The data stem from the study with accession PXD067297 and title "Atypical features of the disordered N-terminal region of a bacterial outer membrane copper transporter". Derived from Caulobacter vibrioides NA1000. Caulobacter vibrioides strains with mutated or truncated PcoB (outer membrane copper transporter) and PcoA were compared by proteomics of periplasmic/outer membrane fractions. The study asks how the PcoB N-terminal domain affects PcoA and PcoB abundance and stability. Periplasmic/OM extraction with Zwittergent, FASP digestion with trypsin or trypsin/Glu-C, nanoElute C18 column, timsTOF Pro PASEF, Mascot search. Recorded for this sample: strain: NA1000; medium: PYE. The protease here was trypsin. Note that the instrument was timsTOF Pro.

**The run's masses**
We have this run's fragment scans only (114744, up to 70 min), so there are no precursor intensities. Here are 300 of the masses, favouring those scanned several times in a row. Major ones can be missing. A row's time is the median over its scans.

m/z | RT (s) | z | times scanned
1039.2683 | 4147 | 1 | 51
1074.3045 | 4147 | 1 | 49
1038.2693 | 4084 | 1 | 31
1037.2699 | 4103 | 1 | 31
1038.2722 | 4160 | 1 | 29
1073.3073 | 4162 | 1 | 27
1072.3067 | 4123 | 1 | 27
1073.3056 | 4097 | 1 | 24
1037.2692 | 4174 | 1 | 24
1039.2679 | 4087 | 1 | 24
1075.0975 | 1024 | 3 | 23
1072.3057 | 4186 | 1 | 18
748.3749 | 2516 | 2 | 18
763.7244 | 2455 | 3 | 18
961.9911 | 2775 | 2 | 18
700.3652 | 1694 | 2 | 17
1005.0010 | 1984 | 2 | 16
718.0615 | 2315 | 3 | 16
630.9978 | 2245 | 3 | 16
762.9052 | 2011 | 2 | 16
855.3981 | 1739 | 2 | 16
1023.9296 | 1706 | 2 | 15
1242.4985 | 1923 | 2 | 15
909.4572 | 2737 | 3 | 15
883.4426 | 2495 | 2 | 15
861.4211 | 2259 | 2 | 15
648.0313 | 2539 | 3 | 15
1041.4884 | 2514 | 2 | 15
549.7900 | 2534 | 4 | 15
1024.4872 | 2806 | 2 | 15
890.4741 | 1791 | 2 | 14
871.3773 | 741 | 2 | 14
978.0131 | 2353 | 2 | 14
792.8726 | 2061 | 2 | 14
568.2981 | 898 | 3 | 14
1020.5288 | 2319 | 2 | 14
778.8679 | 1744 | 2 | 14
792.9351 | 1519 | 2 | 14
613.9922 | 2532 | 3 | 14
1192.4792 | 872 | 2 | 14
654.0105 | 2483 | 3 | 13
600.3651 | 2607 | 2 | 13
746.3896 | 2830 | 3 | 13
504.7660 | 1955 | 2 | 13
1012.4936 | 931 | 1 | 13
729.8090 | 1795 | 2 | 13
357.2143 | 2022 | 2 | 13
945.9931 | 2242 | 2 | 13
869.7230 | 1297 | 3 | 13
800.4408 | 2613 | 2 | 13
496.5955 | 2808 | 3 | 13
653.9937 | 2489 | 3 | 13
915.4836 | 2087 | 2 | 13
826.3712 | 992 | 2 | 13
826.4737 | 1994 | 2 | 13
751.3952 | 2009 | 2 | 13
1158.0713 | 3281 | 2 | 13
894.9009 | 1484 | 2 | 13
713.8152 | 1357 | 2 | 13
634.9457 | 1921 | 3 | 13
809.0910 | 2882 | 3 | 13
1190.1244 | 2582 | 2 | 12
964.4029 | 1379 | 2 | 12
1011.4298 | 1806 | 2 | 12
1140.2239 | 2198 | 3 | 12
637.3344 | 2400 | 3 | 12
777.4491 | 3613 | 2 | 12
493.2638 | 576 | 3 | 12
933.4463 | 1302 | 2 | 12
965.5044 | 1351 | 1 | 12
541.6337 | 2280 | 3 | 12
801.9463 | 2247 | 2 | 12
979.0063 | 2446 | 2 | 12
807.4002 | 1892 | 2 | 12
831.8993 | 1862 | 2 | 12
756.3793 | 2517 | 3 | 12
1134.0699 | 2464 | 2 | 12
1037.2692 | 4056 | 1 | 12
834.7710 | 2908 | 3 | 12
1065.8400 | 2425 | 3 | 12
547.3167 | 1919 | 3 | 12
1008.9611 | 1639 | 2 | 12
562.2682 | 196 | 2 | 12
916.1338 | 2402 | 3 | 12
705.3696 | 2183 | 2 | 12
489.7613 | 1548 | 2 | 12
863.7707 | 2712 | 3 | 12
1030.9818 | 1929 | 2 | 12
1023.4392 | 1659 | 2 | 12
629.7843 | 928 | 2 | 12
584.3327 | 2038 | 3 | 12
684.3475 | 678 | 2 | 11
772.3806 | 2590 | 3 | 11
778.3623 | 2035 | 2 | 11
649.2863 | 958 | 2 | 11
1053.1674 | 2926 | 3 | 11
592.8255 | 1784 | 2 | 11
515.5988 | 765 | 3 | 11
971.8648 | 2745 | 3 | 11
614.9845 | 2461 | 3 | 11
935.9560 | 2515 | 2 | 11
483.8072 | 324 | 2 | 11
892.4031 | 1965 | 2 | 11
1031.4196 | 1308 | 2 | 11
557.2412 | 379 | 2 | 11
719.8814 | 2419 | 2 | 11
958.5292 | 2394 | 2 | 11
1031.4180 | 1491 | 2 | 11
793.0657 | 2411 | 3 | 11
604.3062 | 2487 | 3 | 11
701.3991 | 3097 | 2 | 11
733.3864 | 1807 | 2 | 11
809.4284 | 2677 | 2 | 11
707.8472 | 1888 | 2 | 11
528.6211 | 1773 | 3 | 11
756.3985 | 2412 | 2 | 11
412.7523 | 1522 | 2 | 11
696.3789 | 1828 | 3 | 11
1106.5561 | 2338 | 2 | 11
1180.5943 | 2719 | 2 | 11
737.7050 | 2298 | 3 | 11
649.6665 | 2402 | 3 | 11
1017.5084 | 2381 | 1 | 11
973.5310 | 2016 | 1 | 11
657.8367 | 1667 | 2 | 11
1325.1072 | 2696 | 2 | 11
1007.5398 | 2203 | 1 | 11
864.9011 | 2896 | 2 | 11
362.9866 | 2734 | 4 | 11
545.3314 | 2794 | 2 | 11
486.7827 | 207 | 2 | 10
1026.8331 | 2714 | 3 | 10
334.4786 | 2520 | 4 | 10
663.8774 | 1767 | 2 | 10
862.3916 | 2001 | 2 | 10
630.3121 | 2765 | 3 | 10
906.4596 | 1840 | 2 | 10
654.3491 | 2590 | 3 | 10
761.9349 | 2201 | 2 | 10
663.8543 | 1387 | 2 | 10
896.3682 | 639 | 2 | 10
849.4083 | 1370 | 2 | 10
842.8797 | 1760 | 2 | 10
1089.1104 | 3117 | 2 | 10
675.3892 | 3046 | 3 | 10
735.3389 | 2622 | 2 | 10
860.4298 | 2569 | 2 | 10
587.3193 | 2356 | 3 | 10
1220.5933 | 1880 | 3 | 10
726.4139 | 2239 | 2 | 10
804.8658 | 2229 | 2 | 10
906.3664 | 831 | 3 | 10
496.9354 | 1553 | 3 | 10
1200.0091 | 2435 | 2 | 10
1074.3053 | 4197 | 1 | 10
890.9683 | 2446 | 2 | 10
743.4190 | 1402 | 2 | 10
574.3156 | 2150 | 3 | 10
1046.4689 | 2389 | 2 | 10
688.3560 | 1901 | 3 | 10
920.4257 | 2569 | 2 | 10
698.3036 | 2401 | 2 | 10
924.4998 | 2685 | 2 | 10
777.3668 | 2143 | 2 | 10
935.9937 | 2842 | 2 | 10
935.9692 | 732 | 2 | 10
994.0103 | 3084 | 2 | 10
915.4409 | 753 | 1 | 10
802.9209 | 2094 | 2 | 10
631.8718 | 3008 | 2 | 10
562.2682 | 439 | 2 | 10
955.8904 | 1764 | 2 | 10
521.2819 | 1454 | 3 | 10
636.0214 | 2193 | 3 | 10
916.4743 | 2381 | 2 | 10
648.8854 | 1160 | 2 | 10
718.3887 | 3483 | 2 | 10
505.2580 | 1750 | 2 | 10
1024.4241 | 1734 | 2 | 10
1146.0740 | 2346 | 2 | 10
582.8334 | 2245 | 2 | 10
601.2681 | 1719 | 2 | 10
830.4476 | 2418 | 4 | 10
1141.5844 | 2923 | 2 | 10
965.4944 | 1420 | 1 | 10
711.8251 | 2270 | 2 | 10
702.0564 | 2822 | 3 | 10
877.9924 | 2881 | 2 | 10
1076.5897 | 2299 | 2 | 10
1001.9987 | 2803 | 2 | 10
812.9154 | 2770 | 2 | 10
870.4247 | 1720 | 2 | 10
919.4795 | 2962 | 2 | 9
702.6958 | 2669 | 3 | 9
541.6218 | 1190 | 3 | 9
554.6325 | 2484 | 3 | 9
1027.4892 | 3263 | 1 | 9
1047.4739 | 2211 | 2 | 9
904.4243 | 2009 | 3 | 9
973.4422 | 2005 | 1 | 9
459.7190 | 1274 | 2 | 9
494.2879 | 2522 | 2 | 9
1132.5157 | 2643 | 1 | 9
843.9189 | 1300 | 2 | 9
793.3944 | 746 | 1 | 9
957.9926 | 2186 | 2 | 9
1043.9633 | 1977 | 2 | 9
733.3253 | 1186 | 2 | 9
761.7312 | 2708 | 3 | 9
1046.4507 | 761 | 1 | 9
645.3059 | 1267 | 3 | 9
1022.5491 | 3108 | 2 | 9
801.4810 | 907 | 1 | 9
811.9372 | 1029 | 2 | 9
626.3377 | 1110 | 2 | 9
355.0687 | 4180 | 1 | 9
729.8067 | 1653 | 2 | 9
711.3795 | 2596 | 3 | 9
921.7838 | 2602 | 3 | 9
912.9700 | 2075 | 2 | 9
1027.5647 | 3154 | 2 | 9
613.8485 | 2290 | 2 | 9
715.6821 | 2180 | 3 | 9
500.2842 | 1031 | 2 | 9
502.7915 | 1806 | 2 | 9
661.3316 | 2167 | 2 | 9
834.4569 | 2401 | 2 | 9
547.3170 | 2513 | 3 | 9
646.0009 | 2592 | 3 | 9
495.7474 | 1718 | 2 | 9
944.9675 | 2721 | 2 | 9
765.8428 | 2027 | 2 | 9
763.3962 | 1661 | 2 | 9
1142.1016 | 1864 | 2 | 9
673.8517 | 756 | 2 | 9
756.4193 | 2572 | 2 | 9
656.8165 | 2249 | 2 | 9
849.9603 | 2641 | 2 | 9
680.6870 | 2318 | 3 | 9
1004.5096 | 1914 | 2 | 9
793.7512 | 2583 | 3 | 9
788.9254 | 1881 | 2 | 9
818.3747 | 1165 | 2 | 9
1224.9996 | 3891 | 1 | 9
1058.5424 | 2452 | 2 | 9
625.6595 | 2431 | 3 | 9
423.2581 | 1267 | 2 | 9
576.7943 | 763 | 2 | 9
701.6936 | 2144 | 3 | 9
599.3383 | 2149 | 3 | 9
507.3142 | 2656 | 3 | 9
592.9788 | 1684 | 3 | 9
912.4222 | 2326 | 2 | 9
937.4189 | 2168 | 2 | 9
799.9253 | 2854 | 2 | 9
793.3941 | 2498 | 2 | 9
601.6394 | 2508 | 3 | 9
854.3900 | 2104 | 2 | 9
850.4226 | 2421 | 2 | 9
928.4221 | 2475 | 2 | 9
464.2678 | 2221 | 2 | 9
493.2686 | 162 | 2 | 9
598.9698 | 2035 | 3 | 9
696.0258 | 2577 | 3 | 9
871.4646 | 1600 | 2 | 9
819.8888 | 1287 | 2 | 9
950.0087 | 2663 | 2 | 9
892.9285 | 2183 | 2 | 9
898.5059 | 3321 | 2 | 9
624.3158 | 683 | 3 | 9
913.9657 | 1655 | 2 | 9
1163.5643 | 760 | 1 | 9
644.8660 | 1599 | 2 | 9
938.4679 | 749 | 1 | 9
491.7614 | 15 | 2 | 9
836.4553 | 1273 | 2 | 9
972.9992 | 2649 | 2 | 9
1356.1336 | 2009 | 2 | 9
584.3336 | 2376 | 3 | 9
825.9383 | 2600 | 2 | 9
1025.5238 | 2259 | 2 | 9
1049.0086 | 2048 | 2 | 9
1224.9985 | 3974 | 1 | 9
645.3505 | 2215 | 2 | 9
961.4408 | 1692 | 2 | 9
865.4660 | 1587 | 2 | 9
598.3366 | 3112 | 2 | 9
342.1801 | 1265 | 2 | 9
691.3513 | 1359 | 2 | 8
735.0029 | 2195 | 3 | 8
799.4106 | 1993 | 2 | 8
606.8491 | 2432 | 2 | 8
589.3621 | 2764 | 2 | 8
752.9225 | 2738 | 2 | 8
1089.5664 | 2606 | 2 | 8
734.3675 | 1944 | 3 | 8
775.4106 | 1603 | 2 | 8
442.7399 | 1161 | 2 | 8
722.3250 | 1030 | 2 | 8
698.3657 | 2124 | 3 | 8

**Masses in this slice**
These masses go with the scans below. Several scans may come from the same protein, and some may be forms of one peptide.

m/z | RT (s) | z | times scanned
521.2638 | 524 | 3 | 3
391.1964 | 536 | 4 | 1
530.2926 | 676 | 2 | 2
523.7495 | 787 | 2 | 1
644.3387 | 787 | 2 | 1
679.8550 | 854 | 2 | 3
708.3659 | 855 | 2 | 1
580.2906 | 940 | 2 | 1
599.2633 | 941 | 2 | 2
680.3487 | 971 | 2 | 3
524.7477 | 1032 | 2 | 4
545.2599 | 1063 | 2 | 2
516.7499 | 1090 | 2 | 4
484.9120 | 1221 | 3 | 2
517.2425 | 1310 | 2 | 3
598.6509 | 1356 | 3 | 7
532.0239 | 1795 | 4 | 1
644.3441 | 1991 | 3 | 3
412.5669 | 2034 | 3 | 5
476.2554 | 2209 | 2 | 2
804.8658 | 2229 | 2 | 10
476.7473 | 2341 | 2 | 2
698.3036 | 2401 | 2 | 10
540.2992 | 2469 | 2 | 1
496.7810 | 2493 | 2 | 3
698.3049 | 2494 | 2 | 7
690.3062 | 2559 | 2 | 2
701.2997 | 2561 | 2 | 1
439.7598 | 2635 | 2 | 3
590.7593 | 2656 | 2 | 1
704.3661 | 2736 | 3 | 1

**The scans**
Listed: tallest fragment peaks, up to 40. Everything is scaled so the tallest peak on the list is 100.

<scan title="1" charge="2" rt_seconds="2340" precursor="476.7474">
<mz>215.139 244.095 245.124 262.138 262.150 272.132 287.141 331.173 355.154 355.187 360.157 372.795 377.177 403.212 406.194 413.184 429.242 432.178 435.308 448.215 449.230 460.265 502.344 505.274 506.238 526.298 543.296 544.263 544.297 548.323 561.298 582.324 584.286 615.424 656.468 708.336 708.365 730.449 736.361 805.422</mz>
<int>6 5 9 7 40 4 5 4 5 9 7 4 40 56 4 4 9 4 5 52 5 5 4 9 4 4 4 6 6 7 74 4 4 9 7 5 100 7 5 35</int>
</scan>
Matched peaks: 245.124 b2, 262.150 y2, 377.177 y3, 403.212 y7²⁺, 448.215 y4, 505.274 b4, 561.298 y5, 708.365 y6, 805.422 y7
Rank 1: FPFLAN(+0.98)SR (near certain)

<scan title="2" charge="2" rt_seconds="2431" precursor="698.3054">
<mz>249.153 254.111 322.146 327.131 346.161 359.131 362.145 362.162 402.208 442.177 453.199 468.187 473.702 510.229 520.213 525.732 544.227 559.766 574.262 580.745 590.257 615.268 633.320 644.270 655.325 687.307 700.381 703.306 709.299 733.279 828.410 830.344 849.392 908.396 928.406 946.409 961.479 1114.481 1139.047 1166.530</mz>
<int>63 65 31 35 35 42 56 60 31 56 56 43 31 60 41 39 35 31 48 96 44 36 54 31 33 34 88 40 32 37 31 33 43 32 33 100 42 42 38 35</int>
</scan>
Matched peaks: 254.111 b3-NH3, 574.262 b6, 703.306 b7, 928.406 b9-H2O, 946.409 b9
Rank 1: QAAM(+15.99)GVEGWTMQA (very likely)

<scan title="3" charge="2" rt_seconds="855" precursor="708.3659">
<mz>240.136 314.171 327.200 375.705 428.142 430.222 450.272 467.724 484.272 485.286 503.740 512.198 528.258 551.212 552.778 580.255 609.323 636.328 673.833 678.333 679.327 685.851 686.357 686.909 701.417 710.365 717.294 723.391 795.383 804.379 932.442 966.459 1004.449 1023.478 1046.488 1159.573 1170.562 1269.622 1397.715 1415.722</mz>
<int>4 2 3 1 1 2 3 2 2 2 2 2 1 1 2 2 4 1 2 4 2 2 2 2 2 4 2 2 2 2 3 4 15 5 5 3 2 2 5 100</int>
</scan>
Matched peaks: 240.136 b2-NH3, 375.705 b6²⁺, 450.272 y4, 503.740 b9-NH3²⁺, 795.383 y7, 932.442 y8, 966.459 b8, 1023.478 b9, 1046.488 y9, 1159.573 y10, 1170.562 b10, 1269.622 b11, 1415.722 precursor
Rank 1: AK(+57.02)INHETDGFVK (likely) / (+57.02)-AKINHETDGFVK (long shot)

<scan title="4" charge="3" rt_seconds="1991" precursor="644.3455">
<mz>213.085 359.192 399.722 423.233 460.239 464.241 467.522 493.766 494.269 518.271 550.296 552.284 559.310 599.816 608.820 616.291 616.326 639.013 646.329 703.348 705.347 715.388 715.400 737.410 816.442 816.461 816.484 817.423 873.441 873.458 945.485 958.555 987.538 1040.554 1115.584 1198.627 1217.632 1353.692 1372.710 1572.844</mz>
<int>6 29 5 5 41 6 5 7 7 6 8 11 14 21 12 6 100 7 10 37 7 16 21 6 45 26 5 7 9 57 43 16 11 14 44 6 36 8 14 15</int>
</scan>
Matched peaks: 213.085 internal PD, 359.192 y3, 399.722 b7-H2O²⁺, 460.239 y4, 464.241 y9-H2O²⁺, 493.766 b9²⁺, 494.269 b9²⁺ iso1, 518.271 b4, 559.310 y5, 599.816 b11-H2O²⁺, 608.820 b11²⁺, 616.326 y6, 646.329 b5, 703.348 b6, 715.400 y7, 816.442 b7, 873.458 b8, 945.485 y9, 1040.554 y10-H2O, 1115.584 b10, 1198.627 b11-H2O, 1372.710 b13, 1572.844 b15
Rank 1: RPYTQGLGLETVGVTPDK (near certain)

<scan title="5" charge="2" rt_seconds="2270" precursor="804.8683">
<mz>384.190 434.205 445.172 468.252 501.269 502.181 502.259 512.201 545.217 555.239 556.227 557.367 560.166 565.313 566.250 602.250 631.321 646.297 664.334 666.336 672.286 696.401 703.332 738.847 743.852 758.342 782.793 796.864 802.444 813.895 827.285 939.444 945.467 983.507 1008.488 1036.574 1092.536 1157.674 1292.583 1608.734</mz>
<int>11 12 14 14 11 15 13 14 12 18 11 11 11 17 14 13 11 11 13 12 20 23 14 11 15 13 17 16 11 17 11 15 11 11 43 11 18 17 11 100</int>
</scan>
Matched peaks: 502.181 b5, 664.334 y6, 672.286 b7, 1008.488 y9, 1608.734 precursor
Rank 1: AEDEGVAC(+57.02)IEM(+15.99)IAGK (very likely)

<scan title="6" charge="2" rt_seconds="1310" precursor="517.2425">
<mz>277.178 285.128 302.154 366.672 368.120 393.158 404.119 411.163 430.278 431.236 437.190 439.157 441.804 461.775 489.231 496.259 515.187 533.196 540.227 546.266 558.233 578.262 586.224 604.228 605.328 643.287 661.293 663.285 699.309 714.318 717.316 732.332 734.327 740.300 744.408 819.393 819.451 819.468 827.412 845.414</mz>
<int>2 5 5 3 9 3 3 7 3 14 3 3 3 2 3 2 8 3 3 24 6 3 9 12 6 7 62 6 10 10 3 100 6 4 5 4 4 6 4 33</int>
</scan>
Matched peaks: 302.154 b3, 366.672 y6²⁺, 368.120 internal N(+0.98)DH, 431.236 y3, 439.157 internal AN(+0.98)DH, 515.187 internal N(+0.98)DHF, 546.266 y4, 586.224 b6-NH3, 643.287 y5-H2O, 661.293 y5, 714.318 y6-H2O, 732.332 y6, 740.300 b7, 827.412 y7-H2O, 845.414 y7
Rank 1: GMIAN(+0.98)DHFK (near certain)

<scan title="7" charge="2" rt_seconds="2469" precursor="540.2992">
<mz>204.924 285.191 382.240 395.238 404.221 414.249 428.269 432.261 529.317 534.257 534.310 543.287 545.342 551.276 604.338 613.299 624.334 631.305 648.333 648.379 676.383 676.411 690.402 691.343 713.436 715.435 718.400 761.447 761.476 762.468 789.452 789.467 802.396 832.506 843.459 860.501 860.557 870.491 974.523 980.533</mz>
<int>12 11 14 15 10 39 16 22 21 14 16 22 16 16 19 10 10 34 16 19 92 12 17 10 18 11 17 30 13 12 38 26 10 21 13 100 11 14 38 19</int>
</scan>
Matched peaks: 285.191 b3, 395.238 b7²⁺, 404.221 y4, 414.249 b4-H2O, 432.261 b4, 529.317 b5, 534.257 y5-NH3, 551.276 y5, 631.305 y6-NH3, 648.333 y6, 676.383 b6, 761.476 a7, 789.467 b7, 832.506 a8, 860.501 b8, 980.533 y9
Rank 1: VGKFPFLANS (near certain)

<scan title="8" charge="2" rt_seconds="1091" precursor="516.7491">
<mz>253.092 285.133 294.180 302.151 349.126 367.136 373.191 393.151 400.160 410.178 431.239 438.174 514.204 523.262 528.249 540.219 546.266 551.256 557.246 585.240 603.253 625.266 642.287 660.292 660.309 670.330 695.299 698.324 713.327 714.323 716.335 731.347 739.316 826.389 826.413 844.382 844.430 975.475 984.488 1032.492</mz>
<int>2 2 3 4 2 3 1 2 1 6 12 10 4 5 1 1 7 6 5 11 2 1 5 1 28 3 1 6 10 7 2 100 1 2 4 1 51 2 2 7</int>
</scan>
Against scan 6, the neutral mass is about 0.99 Da lighter. Shared peaks include that scan's b3, y3 and y4. Moved by the same mass: scan 6's b7 to 739.316, y5 to 660.309, y6 to 731.347, y7 to 844.430.
Matched peaks: 253.092 internal DH, 285.133 internal HF, 294.180 y2, 302.151 b3, 367.136 internal NDH, 373.191 b4, 400.160 internal DHF, 431.239 y3, 438.174 internal ANDH, 514.204 internal NDHF, 528.249 y4-H2O, 546.266 y4, 585.240 b6-NH3, 660.309 y5, 713.327 y6-H2O, 714.323 y6-NH3, 731.347 y6, 739.316 b7, 826.413 y7-H2O, 844.430 y7, 975.475 y8, 1032.492 precursor
Rank 1: GMIANDHFK (near certain)

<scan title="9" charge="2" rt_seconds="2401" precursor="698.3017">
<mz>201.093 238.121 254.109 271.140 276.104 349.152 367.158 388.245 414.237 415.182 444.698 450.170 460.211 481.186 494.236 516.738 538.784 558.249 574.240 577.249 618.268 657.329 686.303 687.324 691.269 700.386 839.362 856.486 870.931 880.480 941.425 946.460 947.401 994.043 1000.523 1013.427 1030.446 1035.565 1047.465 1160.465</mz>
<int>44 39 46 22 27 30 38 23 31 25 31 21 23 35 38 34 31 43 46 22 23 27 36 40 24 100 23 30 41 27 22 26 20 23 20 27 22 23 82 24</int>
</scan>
Matched peaks: 254.109 b3-NH3, 271.140 b3, 349.152 y3, 618.268 y5-H2O, 1030.446 b10-NH3, 1047.465 b10, 1160.465 b11-H2O
Rank 1: QAAM(+15.99)GVEGWTMQA (toss-up)

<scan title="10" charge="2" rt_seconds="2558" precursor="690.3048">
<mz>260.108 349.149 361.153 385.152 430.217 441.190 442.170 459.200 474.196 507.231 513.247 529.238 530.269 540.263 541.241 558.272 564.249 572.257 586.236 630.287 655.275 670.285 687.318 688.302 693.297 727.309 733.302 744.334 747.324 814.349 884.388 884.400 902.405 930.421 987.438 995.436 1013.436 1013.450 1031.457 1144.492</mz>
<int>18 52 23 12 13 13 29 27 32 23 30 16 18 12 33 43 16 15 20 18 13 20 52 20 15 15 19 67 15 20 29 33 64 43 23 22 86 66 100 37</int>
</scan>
Compared with scan 2, the neutral mass is about 16.00 Da lighter. Shifted by that mass: that scan's b6 to 558.272, b7 to 687.318, b9 to 930.421.
Matched peaks: 260.108 internal MQ, 349.149 y3, 361.153 internal TMQ, 385.152 b4-NH3, 441.190 b5-H2O, 442.170 b5-NH3, 459.200 b5, 474.196 internal EGWT, 540.263 b6-H2O, 541.241 b6-NH3, 558.272 b6, 670.285 b7-NH3, 687.318 b7, 693.297 y6, 727.309 b8-NH3, 744.334 b8, 930.421 b9, 1013.450 b10-H2O, 1031.457 b10, 1144.492 b11-H2O
Rank 1: QAAMGVEGWTMQA (near certain)

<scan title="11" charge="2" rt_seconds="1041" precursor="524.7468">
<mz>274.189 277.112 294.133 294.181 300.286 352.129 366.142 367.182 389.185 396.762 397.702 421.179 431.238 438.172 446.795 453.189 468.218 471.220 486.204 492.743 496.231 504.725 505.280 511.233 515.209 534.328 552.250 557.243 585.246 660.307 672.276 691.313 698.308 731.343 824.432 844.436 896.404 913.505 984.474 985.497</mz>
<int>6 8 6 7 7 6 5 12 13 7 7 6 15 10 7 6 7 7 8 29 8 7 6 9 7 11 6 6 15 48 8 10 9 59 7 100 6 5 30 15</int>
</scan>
Against scan 8, the neutral mass is about 16.00 Da heavier. The peaks in common include that scan's y2, y3, y5, y6 and y7. Moved by the same mass: that scan's b4 to 389.185.
Matched peaks: 294.181 y2, 389.185 b4, 431.238 y3, 438.172 internal ANDH, 486.204 b5-NH3, 492.743 precursor-CH4SO²⁺, 496.231 y8²⁺, 660.307 y5, 691.313 b7-CH4SO, 731.343 y6, 844.436 y7
Rank 1: GM(+15.99)IANDHFK (near certain)

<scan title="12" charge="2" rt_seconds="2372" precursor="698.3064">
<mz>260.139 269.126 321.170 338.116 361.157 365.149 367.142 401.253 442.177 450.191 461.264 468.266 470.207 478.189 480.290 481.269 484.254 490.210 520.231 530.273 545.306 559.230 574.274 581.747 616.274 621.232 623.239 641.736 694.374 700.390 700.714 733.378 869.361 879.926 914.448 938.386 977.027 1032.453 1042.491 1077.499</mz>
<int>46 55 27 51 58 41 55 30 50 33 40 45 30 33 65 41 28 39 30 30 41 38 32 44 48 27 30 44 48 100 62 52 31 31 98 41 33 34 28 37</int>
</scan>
Matched peaks: 365.149 y3, 442.177 b5-NH3
Rank 1: QAAMGVEGWTM(+15.99)QA (toss-up)

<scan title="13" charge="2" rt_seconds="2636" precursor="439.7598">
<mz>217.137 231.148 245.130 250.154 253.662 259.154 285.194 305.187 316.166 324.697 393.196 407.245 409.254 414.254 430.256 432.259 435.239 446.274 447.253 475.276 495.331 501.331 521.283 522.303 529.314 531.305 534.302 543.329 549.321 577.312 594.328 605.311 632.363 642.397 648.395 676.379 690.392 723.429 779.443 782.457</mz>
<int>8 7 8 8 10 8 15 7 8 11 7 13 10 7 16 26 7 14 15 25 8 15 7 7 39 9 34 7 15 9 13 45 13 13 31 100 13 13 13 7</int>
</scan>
Relative to scan 7, this peptide measures about 201.08 Da lighter. Shared peaks include scan 7's b3, b4, b5 and b6. Moved by the same mass: that scan's y6 to 447.253 (y4 here), y9 to 779.443 (y7 here).
Matched peaks: 285.194 b3, 414.254 b4-H2O, 432.259 b4, 447.253 y4, 529.314 b5, 594.328 y5, 676.379 b6, 779.443 y7
Rank 1: VGKFPFLA (near certain)

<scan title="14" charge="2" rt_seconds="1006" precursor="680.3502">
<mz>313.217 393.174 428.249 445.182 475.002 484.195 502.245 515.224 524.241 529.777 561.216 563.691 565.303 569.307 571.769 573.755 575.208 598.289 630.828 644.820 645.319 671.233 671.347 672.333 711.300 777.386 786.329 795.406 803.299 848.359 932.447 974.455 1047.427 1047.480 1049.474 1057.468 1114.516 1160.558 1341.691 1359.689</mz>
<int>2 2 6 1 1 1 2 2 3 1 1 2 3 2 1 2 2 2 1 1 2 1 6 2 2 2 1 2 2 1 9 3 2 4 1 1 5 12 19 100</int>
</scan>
Matched peaks: 313.217 b3, 428.249 b4, 524.241 y9²⁺, 565.303 b5, 571.769 y10-H2O²⁺, 598.289 b11-H2O²⁺, 644.820 y11²⁺, 645.319 y11²⁺ iso1, 671.347 precursor-H2O²⁺, 777.386 b7-H2O, 795.406 b7, 932.447 y8, 1047.480 y9, 1114.516 b10, 1160.558 y10, 1359.689 precursor
Rank 1: AKIN(+0.98)HETDGFVK (near certain)

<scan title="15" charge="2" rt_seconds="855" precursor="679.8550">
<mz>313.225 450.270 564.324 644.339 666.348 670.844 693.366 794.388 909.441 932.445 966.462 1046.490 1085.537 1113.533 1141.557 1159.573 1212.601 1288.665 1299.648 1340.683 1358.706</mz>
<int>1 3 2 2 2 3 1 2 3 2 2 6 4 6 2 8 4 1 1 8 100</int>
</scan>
Compared with scan 14, this peptide measures about 0.99 Da lighter. The peaks in common include that scan's b3 and y8. Shifted by that mass, divided by the ion's charge: scan 14's b5 to 564.324, b10 to 1113.533, y9 to 1046.490, y10 to 1159.573, y11²⁺ to 644.339.
Matched peaks: 313.225 b3, 450.270 y4, 564.324 b5, 644.339 y11²⁺, 666.348 y6, 670.844 precursor-H2O²⁺, 693.366 b6, 909.441 b8, 932.445 y8, 966.462 b9, 1046.490 y9, 1085.537 a10, 1113.533 b10, 1141.557 y10-H2O, 1159.573 y10, 1212.601 b11, 1358.706 precursor
Rank 1: AKINHETDGFVK (near certain)

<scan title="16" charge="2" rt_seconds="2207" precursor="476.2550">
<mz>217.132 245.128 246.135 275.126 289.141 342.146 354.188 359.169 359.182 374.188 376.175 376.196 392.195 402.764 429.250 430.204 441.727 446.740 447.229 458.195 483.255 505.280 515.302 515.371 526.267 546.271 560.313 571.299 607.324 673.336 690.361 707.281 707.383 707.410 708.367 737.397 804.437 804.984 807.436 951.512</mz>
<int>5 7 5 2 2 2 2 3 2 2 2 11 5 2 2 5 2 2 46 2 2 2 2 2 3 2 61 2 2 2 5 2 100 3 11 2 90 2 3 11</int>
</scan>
Compared with scan 1, this peptide measures about 0.98 Da lighter. Shared peaks include that scan's b2 and b4. Shifted by that mass: scan 1's y3 to 376.196, y4 to 447.229, y5 to 560.313, y6 to 707.383, y7 to 804.437.
Matched peaks: 217.132 a2, 245.128 b2, 359.169 y3-NH3, 374.188 b3-H2O, 376.196 y3, 392.195 b3, 429.250 internal PFLA, 430.204 y4-NH3, 447.229 y4, 505.280 b4, 560.313 y5, 673.336 b6-NH3, 690.361 b6, 707.383 y6, 804.437 y7
Rank 1: FPFLANSR (near certain)

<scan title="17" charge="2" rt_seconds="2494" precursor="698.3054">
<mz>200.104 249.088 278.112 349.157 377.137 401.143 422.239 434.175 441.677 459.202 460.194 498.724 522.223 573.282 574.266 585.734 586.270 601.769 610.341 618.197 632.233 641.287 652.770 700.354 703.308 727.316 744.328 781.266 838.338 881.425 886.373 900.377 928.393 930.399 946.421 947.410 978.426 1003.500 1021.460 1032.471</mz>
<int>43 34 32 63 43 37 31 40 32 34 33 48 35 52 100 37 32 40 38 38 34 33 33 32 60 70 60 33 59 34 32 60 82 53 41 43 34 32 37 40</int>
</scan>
The same precursor as scan 2. Recurring here: that scan's b6, b7 and b9.
Matched peaks: 200.104 b2, 349.157 y3, 401.143 b4-NH3, 574.266 b6, 703.308 b7, 928.393 b9-H2O, 946.421 b9, 978.426 y9
Rank 1: QAAM(+15.99)GVEGWTMQA (near certain)

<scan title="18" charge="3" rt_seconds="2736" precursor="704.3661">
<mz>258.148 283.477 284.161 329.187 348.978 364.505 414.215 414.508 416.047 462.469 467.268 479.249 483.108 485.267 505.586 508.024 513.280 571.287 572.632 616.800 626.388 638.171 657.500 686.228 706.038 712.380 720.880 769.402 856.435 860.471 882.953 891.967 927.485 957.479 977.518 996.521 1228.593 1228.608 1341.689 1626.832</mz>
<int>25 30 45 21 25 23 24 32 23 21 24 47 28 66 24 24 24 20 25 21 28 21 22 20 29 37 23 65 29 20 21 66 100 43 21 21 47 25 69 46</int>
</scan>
Matched peaks: 258.148 b3, 329.187 b4, 414.215 internal AGVW, 467.268 b6-H2O, 479.249 y9²⁺, 485.267 b6, 712.380 y6, 720.880 y14²⁺, 769.402 y7, 856.435 y8, 882.953 y17-H2O²⁺, 891.967 y17²⁺, 927.485 y18²⁺, 957.479 y9, 996.521 y20-H2O²⁺, 1228.593 y12, 1341.689 y13, 1626.832 y15
Rank 1: TGVAGVWVIGDVTSGPM(+15.99)LAHK (near certain)

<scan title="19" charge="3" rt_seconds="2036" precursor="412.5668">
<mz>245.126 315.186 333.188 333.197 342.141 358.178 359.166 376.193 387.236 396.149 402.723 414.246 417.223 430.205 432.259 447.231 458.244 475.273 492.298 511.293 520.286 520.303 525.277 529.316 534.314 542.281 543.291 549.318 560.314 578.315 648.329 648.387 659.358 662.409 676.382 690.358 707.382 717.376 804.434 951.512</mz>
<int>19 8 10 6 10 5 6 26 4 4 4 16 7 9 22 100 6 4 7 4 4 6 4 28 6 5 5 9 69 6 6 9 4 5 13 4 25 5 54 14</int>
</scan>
Compared with scan 7, this peptide measures about 156.09 Da heavier. Shared peaks include scan 7's b4, b5 and b6. Moved by the same mass: that scan's y4 to 560.314 (y5 here), y5 to 707.382 (y6 here), y6 to 804.434 (y7 here).
Matched peaks: 245.126 y2-NH3, 358.178 y3-H2O, 359.166 y3-NH3, 376.193 y3, 402.723 y7²⁺, 414.246 b4-H2O, 430.205 y4-NH3, 432.259 b4, 447.231 y4, 529.316 b5, 543.291 y5-NH3, 560.314 y5, 648.387 a6, 659.358 b6-NH3, 676.382 b6, 690.358 y6-NH3, 707.382 y6, 804.434 y7, 951.512 y8
Rank 1: VGKFPFLANSR (near certain)

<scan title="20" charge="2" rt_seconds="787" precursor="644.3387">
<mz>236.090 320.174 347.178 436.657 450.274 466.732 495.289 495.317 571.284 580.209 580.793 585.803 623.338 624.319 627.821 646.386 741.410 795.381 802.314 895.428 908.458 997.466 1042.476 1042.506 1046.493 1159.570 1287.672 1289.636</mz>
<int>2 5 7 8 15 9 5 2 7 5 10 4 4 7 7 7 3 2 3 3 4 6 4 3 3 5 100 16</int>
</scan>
Relative to scan 15, the neutral mass is about 71.03 Da lighter. The peaks in common include that scan's y4, y9 and y10. Moved by the same mass: scan 15's b9 to 895.428 (b8 here), b10 to 1042.506 (b9 here).
Matched peaks: 450.274 y4, 466.732 y8²⁺, 571.284 b10²⁺, 795.381 y7, 895.428 b8, 1042.506 b9, 1046.493 y9, 1159.570 y10, 1287.672 precursor
Rank 1: KINHETDGFVK (near certain)

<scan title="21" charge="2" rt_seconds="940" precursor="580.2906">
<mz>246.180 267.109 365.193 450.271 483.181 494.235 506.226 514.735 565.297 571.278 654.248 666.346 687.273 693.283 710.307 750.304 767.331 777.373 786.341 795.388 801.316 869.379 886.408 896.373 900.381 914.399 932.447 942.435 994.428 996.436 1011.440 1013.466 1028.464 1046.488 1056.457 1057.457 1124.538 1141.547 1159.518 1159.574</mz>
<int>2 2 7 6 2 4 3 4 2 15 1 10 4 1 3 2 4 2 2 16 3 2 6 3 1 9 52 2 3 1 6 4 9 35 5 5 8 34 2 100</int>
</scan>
Relative to scan 20, the neutral mass is about 128.10 Da lighter. Recurring here: that scan's y4, y7 and y9. Moved by the same mass: scan 20's b8 to 767.331 (b7 here), b9 to 914.399 (b8 here).
Matched peaks: 246.180 y2, 267.109 internal HE, 365.193 b3, 450.271 y4, 483.181 internal HETD, 494.235 b4, 565.297 y5, 666.346 y6, 693.283 b6-NH3, 710.307 b6, 750.304 b7-NH3, 767.331 b7, 777.373 y7-H2O, 795.388 y7, 886.408 a8, 914.399 b8, 932.447 y8, 996.436 b9-NH3, 1013.466 b9, 1046.488 y9, 1159.574 precursor
Rank 1: INHETDGFVK (near certain)

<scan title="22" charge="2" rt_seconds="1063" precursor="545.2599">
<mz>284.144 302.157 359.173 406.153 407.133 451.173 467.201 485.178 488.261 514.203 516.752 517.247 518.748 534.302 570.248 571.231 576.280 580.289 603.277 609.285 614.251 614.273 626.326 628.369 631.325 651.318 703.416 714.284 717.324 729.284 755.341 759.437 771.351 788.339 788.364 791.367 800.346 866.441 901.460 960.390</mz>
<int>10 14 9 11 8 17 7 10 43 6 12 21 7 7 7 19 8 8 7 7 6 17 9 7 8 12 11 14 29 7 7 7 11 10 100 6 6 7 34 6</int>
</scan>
Relative to scan 8, this peptide measures about 57.02 Da heavier. The peaks in common include that scan's b3. Moved by the same mass: scan 8's y3 to 488.261, y4 to 603.277, y5 to 717.324, y6 to 788.364, y7 to 901.460.
Matched peaks: 284.144 b3-H2O, 302.157 b3, 359.173 y5²⁺, 488.261 y3, 516.752 y8²⁺, 603.277 y4, 717.324 y5, 771.351 y6-NH3, 788.364 y6, 901.460 y7
Rank 1: GMIANDH(+57.02)FK (likely) / GMIANDHFK(+57.02) (long shot)

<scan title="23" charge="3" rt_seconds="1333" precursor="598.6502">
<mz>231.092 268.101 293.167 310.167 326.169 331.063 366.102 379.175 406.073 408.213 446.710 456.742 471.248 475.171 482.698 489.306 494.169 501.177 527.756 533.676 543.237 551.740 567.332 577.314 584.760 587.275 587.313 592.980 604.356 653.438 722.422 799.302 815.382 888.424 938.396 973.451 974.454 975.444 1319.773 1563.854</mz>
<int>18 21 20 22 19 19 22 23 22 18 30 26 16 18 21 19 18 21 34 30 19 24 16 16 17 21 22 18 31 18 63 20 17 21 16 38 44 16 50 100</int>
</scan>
Matched peaks: no assignments
Rank 1: unassigned

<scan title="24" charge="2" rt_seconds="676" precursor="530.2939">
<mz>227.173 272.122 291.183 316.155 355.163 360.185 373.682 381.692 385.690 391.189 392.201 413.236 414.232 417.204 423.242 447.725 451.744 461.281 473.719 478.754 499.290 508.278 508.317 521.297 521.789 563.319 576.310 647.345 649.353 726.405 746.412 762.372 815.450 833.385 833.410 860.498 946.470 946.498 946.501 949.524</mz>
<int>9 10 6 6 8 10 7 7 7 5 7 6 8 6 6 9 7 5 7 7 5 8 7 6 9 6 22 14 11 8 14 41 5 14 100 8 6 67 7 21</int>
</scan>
Matched peaks: 227.173 b2, 381.692 y6²⁺, 391.189 y3, 413.236 b4, 417.204 y7²⁺, 521.297 precursor-H2O²⁺, 521.789 precursor-NH3²⁺, 576.310 y4, 647.345 y5, 762.372 y6, 833.410 y7, 946.498 y8
Rank 1: ILADAK(+57.02)TDR (very likely)

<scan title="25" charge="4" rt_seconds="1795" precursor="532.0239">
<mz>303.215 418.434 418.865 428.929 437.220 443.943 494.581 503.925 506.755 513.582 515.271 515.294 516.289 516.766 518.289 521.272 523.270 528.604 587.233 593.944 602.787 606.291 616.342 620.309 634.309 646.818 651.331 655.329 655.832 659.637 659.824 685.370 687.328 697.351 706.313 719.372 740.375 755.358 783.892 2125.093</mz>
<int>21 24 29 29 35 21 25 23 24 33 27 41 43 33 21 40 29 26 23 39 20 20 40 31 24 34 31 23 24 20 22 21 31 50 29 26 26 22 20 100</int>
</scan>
Matched peaks: 303.215 y2, 437.220 y12³⁺, 515.294 y4, 616.342 y5, 646.818 y12-NH3²⁺, 655.329 y12²⁺, 655.832 y12²⁺ iso1, 740.375 y14²⁺, 755.358 b14²⁺
Rank 1: RPYTQGLGLETVGVTPDKR with a calcium ion in place of two protons (+37.947 Da); the site is not settled (toss-up)

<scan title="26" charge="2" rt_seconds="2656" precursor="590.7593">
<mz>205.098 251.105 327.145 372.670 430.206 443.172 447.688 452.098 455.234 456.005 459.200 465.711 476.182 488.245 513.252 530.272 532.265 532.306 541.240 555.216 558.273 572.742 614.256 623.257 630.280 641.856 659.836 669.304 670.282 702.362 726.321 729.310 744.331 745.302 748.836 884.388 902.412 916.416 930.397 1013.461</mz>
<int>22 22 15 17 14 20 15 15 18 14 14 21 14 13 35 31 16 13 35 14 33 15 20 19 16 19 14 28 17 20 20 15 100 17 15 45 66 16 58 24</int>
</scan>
Compared with scan 10, the neutral mass is about 199.09 Da lighter. Recurring here: that scan's b5, b6 and b8.
Matched peaks: 251.105 y2, 459.200 b5, 530.272 a6, 541.240 b6-NH3, 558.273 b6, 623.257 y5, 669.304 b7-H2O, 670.282 b7-NH3, 726.321 b8-H2O, 744.331 b8, 902.412 a9, 930.397 b9, 1013.461 b10-H2O
Rank 1: QAAMGVEGWTM (likely)

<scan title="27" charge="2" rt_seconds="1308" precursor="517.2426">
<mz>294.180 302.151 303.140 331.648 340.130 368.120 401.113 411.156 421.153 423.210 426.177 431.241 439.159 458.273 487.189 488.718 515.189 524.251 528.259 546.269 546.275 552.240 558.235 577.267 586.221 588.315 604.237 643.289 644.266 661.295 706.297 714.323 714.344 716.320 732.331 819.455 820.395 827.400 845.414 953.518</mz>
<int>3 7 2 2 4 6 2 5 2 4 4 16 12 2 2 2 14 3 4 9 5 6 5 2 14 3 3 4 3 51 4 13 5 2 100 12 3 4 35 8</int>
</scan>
Same precursor as scan 6 and at about the same time. The peaks in common include scan 6's b3, y3, y4, y5, y6 and y7.
Matched peaks: 294.180 y2, 302.151 b3, 368.120 internal N(+0.98)DH, 423.210 y7²⁺, 431.241 y3, 439.159 internal AN(+0.98)DH, 515.189 internal N(+0.98)DHF, 528.259 y4-H2O, 546.269 y4, 586.221 b6-NH3, 643.289 y5-H2O, 644.266 y5-NH3, 661.295 y5, 714.323 y6-H2O, 732.331 y6, 827.400 y7-H2O, 845.414 y7
Rank 1: GMIAN(+0.98)DHFK (near certain)

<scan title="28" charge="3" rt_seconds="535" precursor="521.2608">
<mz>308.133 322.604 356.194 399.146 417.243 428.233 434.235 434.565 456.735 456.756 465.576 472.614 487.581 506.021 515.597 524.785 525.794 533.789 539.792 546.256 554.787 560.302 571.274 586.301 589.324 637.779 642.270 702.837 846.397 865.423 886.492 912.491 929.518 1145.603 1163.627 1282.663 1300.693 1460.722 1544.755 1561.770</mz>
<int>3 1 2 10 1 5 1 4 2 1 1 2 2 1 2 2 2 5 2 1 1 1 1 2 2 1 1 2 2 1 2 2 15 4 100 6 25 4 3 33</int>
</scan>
Matched peaks: 399.146 b3, 434.235 y11³⁺, 487.581 y12³⁺, 524.785 y9-H2O²⁺, 533.789 y9²⁺, 589.324 internal PHPTR, 912.491 y8-NH3, 929.518 y8, 1163.627 y10, 1282.663 y11-H2O, 1300.693 y11, 1460.722 y12, 1561.770 precursor
Rank 1: TC(+57.02)HPHPTRSEALR (near certain)

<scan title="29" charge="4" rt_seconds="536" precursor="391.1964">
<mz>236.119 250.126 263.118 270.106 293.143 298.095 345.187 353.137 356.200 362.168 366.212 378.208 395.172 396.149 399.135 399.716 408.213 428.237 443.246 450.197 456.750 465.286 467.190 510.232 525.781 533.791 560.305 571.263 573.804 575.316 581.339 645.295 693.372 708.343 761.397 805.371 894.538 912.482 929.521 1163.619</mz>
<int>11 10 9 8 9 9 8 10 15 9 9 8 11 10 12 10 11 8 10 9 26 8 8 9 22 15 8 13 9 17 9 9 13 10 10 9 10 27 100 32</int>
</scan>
The same neutral mass as scan 28, at another charge and at about the same time. Shared peaks include scan 28's y8, y9²⁺ and y10.
Matched peaks: 298.095 internal C(+57.02)H, 345.187 internal TRS, 356.200 y9³⁺, 366.212 y6²⁺, 456.750 y8-NH3²⁺, 533.791 y9²⁺, 573.804 y10-NH3²⁺, 575.316 y5, 912.482 y8-NH3, 929.521 y8, 1163.619 y10
Rank 1: TC(+57.02)HPHPTRSEALR (very likely)

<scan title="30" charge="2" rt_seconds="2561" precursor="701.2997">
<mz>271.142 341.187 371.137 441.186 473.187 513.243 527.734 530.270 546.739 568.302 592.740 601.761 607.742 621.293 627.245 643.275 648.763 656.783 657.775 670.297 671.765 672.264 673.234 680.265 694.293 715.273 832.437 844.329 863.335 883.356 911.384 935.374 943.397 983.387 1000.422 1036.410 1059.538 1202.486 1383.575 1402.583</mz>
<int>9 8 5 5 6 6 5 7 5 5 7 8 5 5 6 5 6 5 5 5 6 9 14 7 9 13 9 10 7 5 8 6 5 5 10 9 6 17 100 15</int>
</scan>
Matched peaks: no assignments
Rank 1: none found

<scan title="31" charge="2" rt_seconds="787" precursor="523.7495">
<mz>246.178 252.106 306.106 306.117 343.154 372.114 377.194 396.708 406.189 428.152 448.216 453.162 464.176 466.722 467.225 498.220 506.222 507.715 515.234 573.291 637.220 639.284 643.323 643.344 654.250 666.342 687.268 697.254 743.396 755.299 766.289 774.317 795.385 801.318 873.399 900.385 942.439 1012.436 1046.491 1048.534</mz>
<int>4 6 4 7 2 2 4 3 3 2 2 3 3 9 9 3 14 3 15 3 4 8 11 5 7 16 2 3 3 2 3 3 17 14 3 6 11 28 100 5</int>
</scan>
Relative to scan 21, the neutral mass is about 113.08 Da lighter. Recurring here: scan 21's y2, y6 and y7. Shifted by that mass: that scan's b3 to 252.106 (b2 here), b7 to 654.250 (b6 here), b8 to 801.318 (b7 here), b9 to 900.385 (b8 here).
Matched peaks: 246.178 y2, 252.106 b2, 466.722 y8²⁺, 467.225 y8²⁺ iso1, 515.234 precursor-NH3²⁺, 637.220 b6-NH3, 654.250 b6, 666.342 y6, 795.385 y7, 801.318 b7, 900.385 b8, 1046.491 precursor
Rank 1: NHETDGFVK (near certain)

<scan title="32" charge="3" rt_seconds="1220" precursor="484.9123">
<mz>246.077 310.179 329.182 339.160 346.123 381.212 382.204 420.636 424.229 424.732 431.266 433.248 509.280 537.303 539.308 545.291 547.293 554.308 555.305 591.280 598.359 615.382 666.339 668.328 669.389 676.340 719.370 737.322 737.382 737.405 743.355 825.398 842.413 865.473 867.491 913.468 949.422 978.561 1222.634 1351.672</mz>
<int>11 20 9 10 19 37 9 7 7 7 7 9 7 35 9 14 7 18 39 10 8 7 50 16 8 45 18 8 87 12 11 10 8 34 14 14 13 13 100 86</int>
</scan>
Matched peaks: 310.179 y2, 329.182 internal KAE, 346.123 b3, 381.212 y3, 424.229 y8-H2O²⁺, 424.732 y8-NH3²⁺, 433.248 y8²⁺, 537.303 y5, 545.291 y10-H2O²⁺, 554.308 y10²⁺, 666.339 y6, 676.340 y12²⁺, 719.370 y7-H2O, 737.382 y7, 865.473 y8, 978.561 y9, 1222.634 y11, 1351.672 y12
Rank 1: TEDELKAEGVAYK (near certain)

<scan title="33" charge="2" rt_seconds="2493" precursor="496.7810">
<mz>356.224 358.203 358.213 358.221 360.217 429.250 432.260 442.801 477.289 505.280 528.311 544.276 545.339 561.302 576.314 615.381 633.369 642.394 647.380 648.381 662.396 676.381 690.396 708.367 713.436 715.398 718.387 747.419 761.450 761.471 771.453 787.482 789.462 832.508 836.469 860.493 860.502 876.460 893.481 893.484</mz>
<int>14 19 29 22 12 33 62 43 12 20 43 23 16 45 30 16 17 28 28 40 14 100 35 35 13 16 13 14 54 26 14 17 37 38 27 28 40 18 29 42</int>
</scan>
Against scan 7, the neutral mass is about 87.04 Da lighter. Recurring here: that scan's b4, b6, b7 and b8. Moved by the same mass: that scan's y6 to 561.302 (y5 here), y9 to 893.484 (y8 here).
Matched peaks: 358.213 internal PFL, 429.250 internal PFLA, 432.260 b4, 505.280 internal FPFL, 544.276 y5-NH3, 561.302 y5, 648.381 a6, 676.381 b6, 708.367 y6, 761.471 a7, 771.453 b7-H2O, 789.462 b7, 832.508 a8, 836.469 y7, 860.502 b8, 876.460 y8-NH3, 893.484 y8
Rank 1: VGKFPFLAN (near certain)

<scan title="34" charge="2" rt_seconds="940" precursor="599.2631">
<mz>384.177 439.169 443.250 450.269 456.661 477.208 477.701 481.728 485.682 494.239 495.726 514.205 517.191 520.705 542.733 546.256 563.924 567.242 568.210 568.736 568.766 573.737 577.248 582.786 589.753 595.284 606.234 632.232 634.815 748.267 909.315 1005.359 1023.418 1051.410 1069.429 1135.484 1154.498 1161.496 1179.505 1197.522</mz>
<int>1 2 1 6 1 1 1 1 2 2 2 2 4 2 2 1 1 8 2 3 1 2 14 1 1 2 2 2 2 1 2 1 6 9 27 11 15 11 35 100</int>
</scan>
Matched peaks: 450.269 y4, 477.208 b4-NH3, 494.239 b4, 542.733 y9²⁺, 595.284 b5, 748.267 b6, 1023.418 a9, 1051.410 b9, 1197.522 precursor
Rank 1: INHETDGFVK with a calcium ion in place of two protons (+37.947 Da); the site is not settled (toss-up)

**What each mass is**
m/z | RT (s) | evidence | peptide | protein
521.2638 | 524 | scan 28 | TC(+57.02)HPHPTRSEALR | Dihydrolipoyl dehydrogenase (A0A0H3C3C8)
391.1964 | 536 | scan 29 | TC(+57.02)HPHPTRSEALR | Dihydrolipoyl dehydrogenase (A0A0H3C3C8)
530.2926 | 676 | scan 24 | ILADAK(+57.02)TDR | Dihydrolipoyl dehydrogenase (A0A0H3C3C8)
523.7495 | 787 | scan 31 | NHETDGFVK | Dihydrolipoyl dehydrogenase (A0A0H3C3C8)
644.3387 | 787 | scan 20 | KINHETDGFVK | Dihydrolipoyl dehydrogenase (A0A0H3C3C8)
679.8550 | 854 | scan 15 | AKINHETDGFVK | Dihydrolipoyl dehydrogenase (A0A0H3C3C8)
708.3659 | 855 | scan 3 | AK(+57.02)INHETDGFVK (uncertain) | Dihydrolipoyl dehydrogenase (A0A0H3C3C8), if the peptide is right
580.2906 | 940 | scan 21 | INHETDGFVK | Dihydrolipoyl dehydrogenase (A0A0H3C3C8)
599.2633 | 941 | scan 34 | INHETDGFVK plus a calcium ion in place of two protons (+37.947 Da), site not determined (only a guess) | Dihydrolipoyl dehydrogenase (A0A0H3C3C8), if the peptide is right
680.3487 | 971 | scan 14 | AKIN(+0.98)HETDGFVK | Dihydrolipoyl dehydrogenase (A0A0H3C3C8)
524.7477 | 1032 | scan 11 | GM(+15.99)IANDHFK | Dihydrolipoyl dehydrogenase (A0A0H3C3C8)
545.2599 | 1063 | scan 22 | GMIANDH(+57.02)FK (uncertain) | Dihydrolipoyl dehydrogenase (A0A0H3C3C8), if the peptide is right
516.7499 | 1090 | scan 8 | GMIANDHFK | Dihydrolipoyl dehydrogenase (A0A0H3C3C8)
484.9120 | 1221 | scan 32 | TEDELKAEGVAYK | Dihydrolipoyl dehydrogenase (A0A0H3C3C8)
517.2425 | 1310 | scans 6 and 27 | GMIAN(+0.98)DHFK | Dihydrolipoyl dehydrogenase (A0A0H3C3C8)
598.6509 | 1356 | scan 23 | unlabelled | -
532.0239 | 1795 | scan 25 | RPYTQGLGLETVGVTPDKR + a calcium ion in place of two protons (+37.947 Da) (site open) (only a guess) | Dihydrolipoyl dehydrogenase (A0A0H3C3C8), if the peptide is right
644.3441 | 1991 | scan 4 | RPYTQGLGLETVGVTPDK | Dihydrolipoyl dehydrogenase (A0A0H3C3C8)
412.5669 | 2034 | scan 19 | VGKFPFLANSR | Dihydrolipoyl dehydrogenase (A0A0H3C3C8)
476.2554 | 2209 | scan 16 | FPFLANSR | Dihydrolipoyl dehydrogenase (A0A0H3C3C8)
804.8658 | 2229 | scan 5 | AEDEGVAC(+57.02)IEM(+15.99)IAGK | Dihydrolipoyl dehydrogenase (A0A0H3C3C8)
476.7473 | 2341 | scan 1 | FPFLAN(+0.98)SR | Dihydrolipoyl dehydrogenase (A0A0H3C3C8)
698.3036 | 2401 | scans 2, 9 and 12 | QAAM(+15.99)GVEGWTMQA | Dihydrolipoyl dehydrogenase (A0A0H3C3C8)
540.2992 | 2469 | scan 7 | VGKFPFLANS | Dihydrolipoyl dehydrogenase (A0A0H3C3C8)
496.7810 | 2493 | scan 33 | VGKFPFLAN | Dihydrolipoyl dehydrogenase (A0A0H3C3C8)
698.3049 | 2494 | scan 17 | QAAM(+15.99)GVEGWTMQA | Dihydrolipoyl dehydrogenase (A0A0H3C3C8)
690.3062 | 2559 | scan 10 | QAAMGVEGWTMQA | Dihydrolipoyl dehydrogenase (A0A0H3C3C8)
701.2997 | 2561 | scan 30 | unlabelled | -
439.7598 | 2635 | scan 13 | VGKFPFLA | Dihydrolipoyl dehydrogenase (A0A0H3C3C8)
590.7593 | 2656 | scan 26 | QAAMGVEGWTM (uncertain) | Dihydrolipoyl dehydrogenase (A0A0H3C3C8), if the peptide is right
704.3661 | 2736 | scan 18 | TGVAGVWVIGDVTSGPM(+15.99)LAHK | Dihydrolipoyl dehydrogenase (A0A0H3C3C8)

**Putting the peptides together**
- Scans 1, 2, 4, 5, 6, 7, 8, 10, 11, 13, 14, 15, 16, 17, 18, 19, 20, 21, 24, 27, 28, 29, 31, 32 and 33: 17 peptides of Dihydrolipoyl dehydrogenase (CCNA_00346, A0A0H3C3C8). These scans cover residues 275-292, 294-338, 363-407 and 441-466 of its 466 residues. Scans 3, 9, 12, 22, 25, 26 and 34 may belong here too.